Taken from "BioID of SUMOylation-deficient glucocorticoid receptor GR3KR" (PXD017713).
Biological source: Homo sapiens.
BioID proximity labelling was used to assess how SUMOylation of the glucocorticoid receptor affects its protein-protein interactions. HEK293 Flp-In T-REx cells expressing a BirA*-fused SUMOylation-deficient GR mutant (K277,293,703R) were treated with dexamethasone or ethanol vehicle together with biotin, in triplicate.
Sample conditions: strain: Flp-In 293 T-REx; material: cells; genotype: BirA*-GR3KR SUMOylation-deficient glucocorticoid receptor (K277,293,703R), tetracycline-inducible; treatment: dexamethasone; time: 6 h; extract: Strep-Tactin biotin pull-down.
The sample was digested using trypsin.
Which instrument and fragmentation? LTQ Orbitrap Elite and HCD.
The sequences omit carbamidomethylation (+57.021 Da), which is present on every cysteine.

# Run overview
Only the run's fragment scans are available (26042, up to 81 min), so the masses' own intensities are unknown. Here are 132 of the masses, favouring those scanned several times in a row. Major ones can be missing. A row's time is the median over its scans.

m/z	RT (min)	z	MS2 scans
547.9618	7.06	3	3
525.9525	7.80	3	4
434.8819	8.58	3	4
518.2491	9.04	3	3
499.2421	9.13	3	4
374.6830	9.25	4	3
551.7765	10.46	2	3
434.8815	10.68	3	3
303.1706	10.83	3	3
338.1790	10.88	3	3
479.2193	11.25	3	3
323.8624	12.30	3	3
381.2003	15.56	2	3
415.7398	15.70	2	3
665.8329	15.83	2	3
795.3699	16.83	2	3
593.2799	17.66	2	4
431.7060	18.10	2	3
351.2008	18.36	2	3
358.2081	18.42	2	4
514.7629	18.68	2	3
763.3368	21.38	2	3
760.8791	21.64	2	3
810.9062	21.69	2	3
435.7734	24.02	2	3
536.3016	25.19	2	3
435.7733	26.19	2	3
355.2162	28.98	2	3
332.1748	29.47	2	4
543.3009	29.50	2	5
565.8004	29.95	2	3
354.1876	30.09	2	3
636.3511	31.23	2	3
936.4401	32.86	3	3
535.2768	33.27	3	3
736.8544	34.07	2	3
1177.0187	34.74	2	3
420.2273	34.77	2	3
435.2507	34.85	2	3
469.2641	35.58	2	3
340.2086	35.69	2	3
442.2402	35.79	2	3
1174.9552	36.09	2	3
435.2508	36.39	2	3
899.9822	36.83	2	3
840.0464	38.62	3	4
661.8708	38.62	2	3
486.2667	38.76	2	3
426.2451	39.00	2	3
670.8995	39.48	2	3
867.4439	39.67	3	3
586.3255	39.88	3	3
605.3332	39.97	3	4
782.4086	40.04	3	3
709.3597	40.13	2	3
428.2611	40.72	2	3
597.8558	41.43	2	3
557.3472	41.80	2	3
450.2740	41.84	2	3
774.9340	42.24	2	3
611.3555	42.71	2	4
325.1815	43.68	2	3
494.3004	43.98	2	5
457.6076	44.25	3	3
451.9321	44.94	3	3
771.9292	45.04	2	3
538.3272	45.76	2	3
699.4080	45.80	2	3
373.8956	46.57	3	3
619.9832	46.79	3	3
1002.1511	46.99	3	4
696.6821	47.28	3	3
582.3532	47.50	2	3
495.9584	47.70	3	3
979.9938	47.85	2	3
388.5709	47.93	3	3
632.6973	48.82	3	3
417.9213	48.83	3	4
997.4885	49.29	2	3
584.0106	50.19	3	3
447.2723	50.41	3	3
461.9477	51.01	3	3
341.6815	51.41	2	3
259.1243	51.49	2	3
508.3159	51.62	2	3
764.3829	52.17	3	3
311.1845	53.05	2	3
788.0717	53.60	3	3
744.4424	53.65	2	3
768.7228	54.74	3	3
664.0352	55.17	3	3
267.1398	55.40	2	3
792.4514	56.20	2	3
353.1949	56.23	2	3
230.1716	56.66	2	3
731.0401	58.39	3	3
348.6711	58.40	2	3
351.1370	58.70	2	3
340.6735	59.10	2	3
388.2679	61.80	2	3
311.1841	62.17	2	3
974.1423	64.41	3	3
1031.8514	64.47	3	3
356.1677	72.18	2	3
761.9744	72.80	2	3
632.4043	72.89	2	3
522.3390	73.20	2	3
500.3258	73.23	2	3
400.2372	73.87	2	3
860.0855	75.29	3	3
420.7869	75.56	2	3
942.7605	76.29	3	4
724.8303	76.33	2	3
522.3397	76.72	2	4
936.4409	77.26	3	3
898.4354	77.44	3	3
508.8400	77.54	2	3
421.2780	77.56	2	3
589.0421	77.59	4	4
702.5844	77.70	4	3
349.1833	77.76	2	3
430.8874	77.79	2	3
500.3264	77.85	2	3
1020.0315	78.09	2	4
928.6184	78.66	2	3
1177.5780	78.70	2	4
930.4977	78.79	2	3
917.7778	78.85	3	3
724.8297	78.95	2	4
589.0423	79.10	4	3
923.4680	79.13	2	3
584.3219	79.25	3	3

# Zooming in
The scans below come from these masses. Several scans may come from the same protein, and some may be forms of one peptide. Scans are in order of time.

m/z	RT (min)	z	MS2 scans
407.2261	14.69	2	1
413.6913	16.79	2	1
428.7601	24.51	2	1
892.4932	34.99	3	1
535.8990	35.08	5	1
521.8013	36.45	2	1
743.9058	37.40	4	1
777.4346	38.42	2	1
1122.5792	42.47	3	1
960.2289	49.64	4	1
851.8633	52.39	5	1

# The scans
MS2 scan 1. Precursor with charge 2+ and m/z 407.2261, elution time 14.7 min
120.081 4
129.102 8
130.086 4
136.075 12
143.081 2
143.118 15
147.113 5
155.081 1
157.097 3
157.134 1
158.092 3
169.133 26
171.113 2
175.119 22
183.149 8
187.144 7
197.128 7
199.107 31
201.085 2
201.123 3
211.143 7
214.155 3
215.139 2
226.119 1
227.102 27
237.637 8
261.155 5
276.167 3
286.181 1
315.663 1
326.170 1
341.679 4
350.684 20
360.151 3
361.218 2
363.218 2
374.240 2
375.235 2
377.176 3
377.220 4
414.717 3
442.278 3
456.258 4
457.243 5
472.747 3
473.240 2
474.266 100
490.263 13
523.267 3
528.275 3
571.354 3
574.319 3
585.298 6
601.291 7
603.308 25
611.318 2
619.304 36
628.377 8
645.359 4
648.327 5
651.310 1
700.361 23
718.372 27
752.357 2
Proposed peptide: LPEPTTR
How sure: 0.99
Protein: Ribosome biogenesis regulatory protein homolog (RRS1, Q15050)
Matched peaks:
158.092 y1-NH3
171.113 int(PT-CO)
175.119 y1
183.149 a2
199.107 int(PT)
211.143 b2
227.102 int(PE)
237.637 y4 2+
276.167 y2
341.679 y6-H2O 2+
350.684 y6 2+
456.258 y4-H2O
457.243 y4-NH3
474.266 y4
585.298 y5-H2O
603.308 y5
700.361 y6

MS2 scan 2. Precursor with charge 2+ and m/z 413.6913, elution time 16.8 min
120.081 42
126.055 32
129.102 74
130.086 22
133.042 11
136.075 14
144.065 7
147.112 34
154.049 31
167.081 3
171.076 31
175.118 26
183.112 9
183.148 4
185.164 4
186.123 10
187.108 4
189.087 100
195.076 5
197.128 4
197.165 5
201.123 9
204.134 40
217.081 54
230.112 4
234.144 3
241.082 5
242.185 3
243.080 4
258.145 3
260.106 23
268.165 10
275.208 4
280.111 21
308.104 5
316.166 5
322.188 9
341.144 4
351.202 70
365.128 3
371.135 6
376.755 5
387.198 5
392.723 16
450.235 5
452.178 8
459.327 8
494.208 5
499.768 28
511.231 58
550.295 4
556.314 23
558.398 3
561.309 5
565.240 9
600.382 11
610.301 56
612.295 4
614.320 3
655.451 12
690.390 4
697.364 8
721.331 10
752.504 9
Proposed peptide: SEVCFGK
How sure: 0.99
Protein: Guanine nucleotide-binding protein-like 3 (GNL3, Q9BVP2)
Matched peaks:
120.081 Imm-F
129.102 y1-H2O
130.086 y1-NH3
133.042 Imm-C(cam)
147.112 y1
186.123 y2-H2O
187.108 y2-NH3
189.087 a2
204.134 y2
217.081 b2
260.106 int(VC)
280.111 int(CF-CO)
308.104 int(CF)
351.202 y3
365.128 int(CFG)
494.208 y4-NH3
511.231 y4
610.301 y5
721.331 y6-H2O

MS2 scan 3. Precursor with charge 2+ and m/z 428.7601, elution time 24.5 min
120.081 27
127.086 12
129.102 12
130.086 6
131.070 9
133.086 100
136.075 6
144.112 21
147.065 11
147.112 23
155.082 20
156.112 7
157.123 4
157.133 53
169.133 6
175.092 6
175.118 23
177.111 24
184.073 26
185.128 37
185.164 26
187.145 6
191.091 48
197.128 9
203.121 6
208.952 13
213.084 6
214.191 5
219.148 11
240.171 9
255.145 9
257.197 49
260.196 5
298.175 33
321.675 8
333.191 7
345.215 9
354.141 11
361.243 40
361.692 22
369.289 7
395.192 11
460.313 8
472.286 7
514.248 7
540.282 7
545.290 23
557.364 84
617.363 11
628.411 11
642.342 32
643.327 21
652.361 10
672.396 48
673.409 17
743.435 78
Proposed peptide: LADPVTLK
How sure: 0.99
Protein: Msx2-interacting protein (SPEN, Q96T58)
Matched peaks:
129.102 y1-H2O
130.086 y1-NH3
147.112 y1
157.133 a2
185.128 b2
260.196 y2
298.175 int(PVT)
361.243 y3
460.313 y4
557.364 y5
672.396 y6
743.435 y7

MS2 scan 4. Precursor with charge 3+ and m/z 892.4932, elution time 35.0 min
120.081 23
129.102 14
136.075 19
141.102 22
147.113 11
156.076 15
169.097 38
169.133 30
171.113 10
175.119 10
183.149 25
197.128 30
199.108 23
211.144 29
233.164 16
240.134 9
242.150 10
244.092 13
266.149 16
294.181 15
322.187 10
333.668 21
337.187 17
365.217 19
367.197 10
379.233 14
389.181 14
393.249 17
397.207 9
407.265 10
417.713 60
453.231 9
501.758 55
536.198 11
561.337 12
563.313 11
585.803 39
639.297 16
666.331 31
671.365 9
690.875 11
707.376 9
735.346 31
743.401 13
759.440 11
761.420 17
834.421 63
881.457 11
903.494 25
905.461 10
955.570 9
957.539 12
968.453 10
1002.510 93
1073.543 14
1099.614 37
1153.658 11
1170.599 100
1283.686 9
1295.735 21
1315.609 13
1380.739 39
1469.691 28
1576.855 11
Proposed peptide: AAPTPTPAPVPVPVPLPAPAPAPHGEAR
How sure: 0.90
Protein: Msx2-interacting protein (SPEN, Q96T58)
Matched peaks:
141.102 int(AP-CO)
169.097 int(AP)
169.133 int(PV-CO)
171.113 int(PT-CO)
175.119 y1
183.149 int(PL-CO)
197.128 int(PV)
199.108 int(PT)
211.144 int(PL)
240.134 b3
266.149 int(PAP)
294.181 int(PVP)
333.668 y6 2+
337.187 int(PAPA)
365.217 int(PAPV)
367.197 int(APTP)
379.233 int(PLPA)
393.249 int(PVPV)
397.207 int(PTPT)
407.265 int(PVPL)
417.713 y8 2+
453.231 y9 2+
501.758 y10 2+
561.337 int(PAPVPV)
585.803 y12 2+
666.331 y6
690.875 y14 2+
707.376 b8
834.421 y8
903.494 b10
905.461 y9
1002.510 y10
1073.543 y11
1099.614 b12
1170.599 y12
1283.686 y13
1295.735 b14
1380.739 y14
1576.855 y16

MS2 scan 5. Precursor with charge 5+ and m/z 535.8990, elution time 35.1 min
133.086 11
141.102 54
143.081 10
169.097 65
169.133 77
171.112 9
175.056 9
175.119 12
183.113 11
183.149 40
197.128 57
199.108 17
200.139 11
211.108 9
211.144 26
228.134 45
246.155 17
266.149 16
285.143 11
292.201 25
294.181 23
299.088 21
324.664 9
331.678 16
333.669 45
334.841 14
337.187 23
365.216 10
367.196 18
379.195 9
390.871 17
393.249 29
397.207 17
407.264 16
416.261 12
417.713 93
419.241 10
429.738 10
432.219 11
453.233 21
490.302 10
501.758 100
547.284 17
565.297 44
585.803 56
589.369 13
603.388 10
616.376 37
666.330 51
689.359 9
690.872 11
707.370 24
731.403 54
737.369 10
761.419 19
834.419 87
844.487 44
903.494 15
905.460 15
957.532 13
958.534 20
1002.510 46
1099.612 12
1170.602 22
The same neutral mass as scan 4, in a different charge state and at about the same time. Shared peaks include scan 4's y8 2+, y9, y9 2+, y10, y10 2+, y12, y12 2+ and y14 2+.
Proposed peptide: AAPTPTPAPVPVPVPLPAPAPAPHGEAR
How sure: 0.99
Protein: Msx2-interacting protein (SPEN, Q96T58)
Matched peaks:
141.102 int(AP-CO)
143.081 b2
169.097 int(AP)
169.133 int(PV-CO)
171.112 int(PT-CO)
175.119 y1
183.149 int(PL-CO)
197.128 int(PV)
199.108 int(PT)
211.144 int(PL)
246.155 y2
266.149 int(PAP)
285.143 y5 2+
294.181 int(PVP)
324.664 y6-H2O 2+
333.669 y6 2+
334.841 y10 3+
337.187 int(PAPA)
365.216 int(PAPV)
367.196 int(APTP)
390.871 y12 3+
393.249 int(PVPV)
397.207 int(PTPT)
407.264 int(PVPL)
417.713 y8 2+
432.219 y4
453.233 y9 2+
490.302 int(PVPVP)
501.758 y10 2+
565.297 int(PTPTPA)
585.803 y12 2+
589.369 int(PVPVPV)
603.388 int(PVPVPL)
666.330 y6
689.359 b8-H2O
690.872 y14 2+
707.370 b8
731.403 y15-H2O 2+
737.369 y7
834.419 y8
903.494 b10
905.460 y9
1002.510 y10
1099.612 b12
1170.602 y12

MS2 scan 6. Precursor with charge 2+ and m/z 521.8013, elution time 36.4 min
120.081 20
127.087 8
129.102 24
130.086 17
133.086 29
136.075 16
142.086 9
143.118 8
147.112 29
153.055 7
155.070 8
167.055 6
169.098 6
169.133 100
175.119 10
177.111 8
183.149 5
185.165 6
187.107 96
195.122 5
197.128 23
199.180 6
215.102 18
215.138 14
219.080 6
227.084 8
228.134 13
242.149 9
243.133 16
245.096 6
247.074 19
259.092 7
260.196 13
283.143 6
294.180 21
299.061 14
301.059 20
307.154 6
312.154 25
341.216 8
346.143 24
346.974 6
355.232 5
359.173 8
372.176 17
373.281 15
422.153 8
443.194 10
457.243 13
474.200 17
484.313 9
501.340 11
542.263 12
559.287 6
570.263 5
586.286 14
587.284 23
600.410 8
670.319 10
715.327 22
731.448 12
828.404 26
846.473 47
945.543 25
Proposed peptide: PVDMVQLLK
How sure: 0.99
Protein: Msx2-interacting protein (SPEN, Q96T58)
Matched peaks:
129.102 y1-H2O
130.086 y1-NH3
147.112 y1
169.133 a2
197.128 b2
260.196 y2
312.154 b3
341.216 int(VQL)
346.143 int(VDM)
355.232 int(QLL)
359.173 int(MVQ)
373.281 y3
443.194 b4
474.200 int(DMVQ)
484.313 y4-NH3
501.340 y4
542.263 b5
600.410 y5
670.319 b6
731.448 y6
846.473 y7
945.543 y8

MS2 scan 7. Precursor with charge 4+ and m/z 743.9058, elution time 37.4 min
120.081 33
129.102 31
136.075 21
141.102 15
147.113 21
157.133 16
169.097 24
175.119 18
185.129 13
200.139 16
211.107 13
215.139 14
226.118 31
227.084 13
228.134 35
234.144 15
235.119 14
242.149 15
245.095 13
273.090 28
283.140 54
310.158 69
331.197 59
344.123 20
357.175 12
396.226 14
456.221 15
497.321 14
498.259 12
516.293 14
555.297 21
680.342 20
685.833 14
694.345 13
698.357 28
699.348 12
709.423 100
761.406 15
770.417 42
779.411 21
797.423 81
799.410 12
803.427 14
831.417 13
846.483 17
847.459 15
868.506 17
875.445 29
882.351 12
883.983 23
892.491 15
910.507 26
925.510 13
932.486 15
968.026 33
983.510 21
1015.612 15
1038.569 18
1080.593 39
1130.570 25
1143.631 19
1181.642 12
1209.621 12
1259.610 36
Proposed peptide: IETK(bio)VLQPANLGSTLTPHHPPALPSK
How sure: 0.85
Protein: Msx2-interacting protein (SPEN, Q96T58)
Matched peaks:
129.102 y1-H2O
141.102 int(PA-CO)
147.113 y1
157.133 int(AL-CO)
169.097 int(PA)
185.129 int(AL)
200.139 int(NL-CO)
215.139 a2
226.118 int(QP)
228.134 int(NL)
234.144 y2
235.119 int(PH)
242.149 int(LQ)
283.140 int(PAN)
331.197 y3
396.226 int(PANL)
555.297 int(TK(bio)V)
680.342 b4-H2O
698.357 b4
709.423 y7
761.406 y15-H2O 2+
770.417 y15 2+
779.411 b5-H2O
797.423 b5
846.483 y8
883.983 y17 2+
892.491 b6-H2O
910.507 b6
968.026 y19 2+
1038.569 b7
1080.593 y10
1181.642 y11

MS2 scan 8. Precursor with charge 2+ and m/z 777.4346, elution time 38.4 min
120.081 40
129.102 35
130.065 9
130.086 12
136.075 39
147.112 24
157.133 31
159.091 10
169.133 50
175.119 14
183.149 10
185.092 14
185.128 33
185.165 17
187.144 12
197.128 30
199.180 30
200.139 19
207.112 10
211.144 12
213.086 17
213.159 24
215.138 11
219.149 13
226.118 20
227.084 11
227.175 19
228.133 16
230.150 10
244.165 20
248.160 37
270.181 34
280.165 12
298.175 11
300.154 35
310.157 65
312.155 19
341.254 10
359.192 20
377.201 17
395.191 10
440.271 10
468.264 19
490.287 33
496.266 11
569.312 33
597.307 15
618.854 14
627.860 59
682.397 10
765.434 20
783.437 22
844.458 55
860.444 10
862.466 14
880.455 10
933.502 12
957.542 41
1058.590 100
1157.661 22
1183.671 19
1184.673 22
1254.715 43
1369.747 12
Compared with scan 3, the neutral mass is about 697.35 Da heavier. Recurring here: that scan's b2 and y1. Shifted by that mass: scan 3's y2 to 957.542 (y6 here), y3 to 1058.590 (y7 here), y4 to 1157.661 (y8 here), y5 to 1254.715 (y9 here), y6 to 1369.747 (y10 here).
Proposed peptide: LADPVTLK(bio)IETK
How sure: 0.90
Protein: Msx2-interacting protein (SPEN, Q96T58)
Matched peaks:
129.102 y1-H2O
130.086 y1-NH3
147.112 y1
157.133 a2
169.133 int(PV-CO)
185.092 int(DP-CO)
185.128 b2
187.144 int(TL-CO)
197.128 int(PV)
213.086 int(DP)
215.138 int(TL)
230.150 y2-H2O
248.160 y2
280.165 int(PVT-H2O)
298.175 int(PVT)
300.154 b3
312.155 int(DPV)
359.192 y3-H2O
377.201 y3
440.271 int(LK(bio)-CO)
468.264 int(LK(bio))
490.287 y4
569.312 int(TLK(bio))
597.307 int(K(bio)IE)
618.854 y9-H2O 2+
627.860 y9 2+
682.397 int(TLK(bio)I)
765.434 int(PVTLK(bio))
844.458 y5
957.542 y6
1058.590 y7
1157.661 y8
1254.715 y9
1369.747 y10

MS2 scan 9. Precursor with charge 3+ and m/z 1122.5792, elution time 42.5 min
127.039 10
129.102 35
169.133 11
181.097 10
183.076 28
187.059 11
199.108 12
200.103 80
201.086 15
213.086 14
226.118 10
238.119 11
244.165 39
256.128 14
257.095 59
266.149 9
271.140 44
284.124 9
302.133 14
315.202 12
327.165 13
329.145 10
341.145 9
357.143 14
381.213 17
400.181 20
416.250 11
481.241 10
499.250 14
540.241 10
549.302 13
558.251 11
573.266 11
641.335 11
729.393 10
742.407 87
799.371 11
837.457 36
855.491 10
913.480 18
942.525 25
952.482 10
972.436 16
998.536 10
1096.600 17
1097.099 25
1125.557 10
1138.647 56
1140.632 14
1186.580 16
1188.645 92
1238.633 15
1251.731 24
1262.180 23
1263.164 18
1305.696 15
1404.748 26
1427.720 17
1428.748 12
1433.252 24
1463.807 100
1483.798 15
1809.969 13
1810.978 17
Proposed peptide: AQAETGPTSFPSPVSVSMKPDLPVSLPTQTAPK
How sure: 0.99
Protein: Msx2-interacting protein (SPEN, Q96T58)
Matched peaks:
129.102 y1-H2O
181.097 int(PT-H2O)
183.076 b2-NH3
199.108 int(PT)
200.103 b2
201.086 int(AE)
213.086 int(PD)
238.119 int(TGP-H2O)
244.165 y2
256.128 int(TGP)
271.140 b3
284.124 int(AET-H2O)
302.133 int(AET)
315.202 y3
327.165 int(PTQ)
329.145 int(QAE)
381.213 int(PSPV)
400.181 b4
416.250 y4
499.250 int(PTQTA)
540.241 b6-H2O
558.251 b6
742.407 y7
855.491 y8
942.525 y9
972.436 b10-H2O
998.536 y19 2+
1096.600 y21 2+
1097.099 y21 2+ isotope
1138.647 y11
1188.645 y23 2+
1251.731 y12
1262.180 y24 2+
1305.696 y25 2+
1404.748 y27 2+
1433.252 y28 2+
1463.807 y14
1809.969 y17
1810.978 y17 isotope

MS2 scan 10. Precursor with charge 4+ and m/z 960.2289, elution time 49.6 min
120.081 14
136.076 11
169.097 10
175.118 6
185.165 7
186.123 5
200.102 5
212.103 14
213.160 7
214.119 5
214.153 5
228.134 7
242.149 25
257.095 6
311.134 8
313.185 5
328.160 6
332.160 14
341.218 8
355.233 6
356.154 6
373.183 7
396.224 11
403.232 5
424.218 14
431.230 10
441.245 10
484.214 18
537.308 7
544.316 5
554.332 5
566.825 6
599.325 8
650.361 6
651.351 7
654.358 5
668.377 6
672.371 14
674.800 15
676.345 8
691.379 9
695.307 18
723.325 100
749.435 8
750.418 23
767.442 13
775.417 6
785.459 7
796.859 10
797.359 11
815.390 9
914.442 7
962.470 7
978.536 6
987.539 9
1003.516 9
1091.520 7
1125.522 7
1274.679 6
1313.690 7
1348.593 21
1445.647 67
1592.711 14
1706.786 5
Proposed peptide: QAAGIINVPNPGSNQPAYVLQIFPPCEFSESHLSR
How sure: 0.90
Protein: Msx2-interacting protein (SPEN, Q96T58)
Matched peaks:
120.081 Imm-F
136.076 Imm-Y
169.097 int(PA)
175.118 y1
185.165 int(VL-CO)
186.123 int(NV-CO)
200.102 b2
212.103 int(PN)
213.160 int(VL)
214.119 int(NV)
214.153 int(LQ-CO)
228.134 int(IN)
242.149 int(LQ)
311.134 b4-NH3
313.185 int(AAGI)
328.160 b4
332.160 int(PAY)
341.218 int(IIN)
355.233 int(LQI)
356.154 int(NPGS)
424.218 b5-NH3
431.230 int(PAYV)
441.245 b5
484.214 int(PGSNQ)
537.308 b6-NH3
554.332 b6
599.325 y5
650.361 b7-H2O
651.351 b7-NH3
668.377 b7
672.371 int(PAYVLQ)
674.800 y11 2+
723.325 y12 2+
749.435 b8-H2O
750.418 b8-NH3
767.442 b8
796.859 y13 2+
797.359 y13 2+ isotope
962.470 y8
978.536 b10
1091.520 y9
1348.593 y11
1445.647 y12
1592.711 y13

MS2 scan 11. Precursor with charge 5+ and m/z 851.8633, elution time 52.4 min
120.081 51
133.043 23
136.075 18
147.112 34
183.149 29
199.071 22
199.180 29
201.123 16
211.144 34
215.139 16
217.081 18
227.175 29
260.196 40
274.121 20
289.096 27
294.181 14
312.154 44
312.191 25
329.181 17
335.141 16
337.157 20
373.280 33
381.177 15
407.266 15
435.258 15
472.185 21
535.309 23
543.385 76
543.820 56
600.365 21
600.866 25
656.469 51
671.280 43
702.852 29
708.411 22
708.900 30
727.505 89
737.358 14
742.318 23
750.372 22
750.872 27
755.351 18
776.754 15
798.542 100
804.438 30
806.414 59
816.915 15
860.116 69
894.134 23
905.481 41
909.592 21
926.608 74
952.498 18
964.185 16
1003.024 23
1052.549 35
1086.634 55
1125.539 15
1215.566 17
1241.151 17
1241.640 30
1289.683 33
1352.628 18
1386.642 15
Proposed peptide: ILTVTPSNQLQGLPLTPPVVVTHGVQIVHSSGELFQEYR with an M+1 precursor
How sure: 0.50
Protein: Msx2-interacting protein (SPEN, Q96T58), if the peptide is right
Matched peaks:
120.081 Imm-F
136.075 Imm-Y
199.180 a2
227.175 b2
860.116 y23 3+
1215.566 y10
1241.151 y22 2+
1289.683 y23 2+
1352.628 y11

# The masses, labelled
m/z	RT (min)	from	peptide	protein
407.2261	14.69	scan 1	LPEPTTR	RRS1
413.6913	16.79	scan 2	SEVCFGK	GNL3
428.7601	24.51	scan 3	LADPVTLK	SPEN
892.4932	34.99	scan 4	AAPTPTPAPVPVPVPLPAPAPAPHGEAR	SPEN
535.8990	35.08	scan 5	AAPTPTPAPVPVPVPLPAPAPAPHGEAR	SPEN
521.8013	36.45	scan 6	PVDMVQLLK	SPEN
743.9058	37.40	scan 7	IETK(bio)VLQPANLGSTLTPHHPPALPSK	SPEN
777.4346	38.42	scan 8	LADPVTLK(bio)IETK	SPEN
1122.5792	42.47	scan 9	AQAETGPTSFPSPVSVSMKPDLPVSLPTQTAPK	SPEN
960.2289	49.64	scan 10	QAAGIINVPNPGSNQPAYVLQIFPPCEFSESHLSR	SPEN
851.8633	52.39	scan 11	ILTVTPSNQLQGLPLTPPVVVTHGVQIVHSSGELFQEYR with an M+1 precursor (uncertain)	SPEN, if the peptide is right

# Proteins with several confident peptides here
- Scans 3, 4, 5, 6, 7, 8, 9 and 10: 7 peptides of Msx2-interacting protein (SPEN, Q96T58). These scans cover residues 2960-2993, 3241-3268, 3422-3454, 3495-3503 and 3607-3641 of its 3664 residues. Scan 11 may belong here too.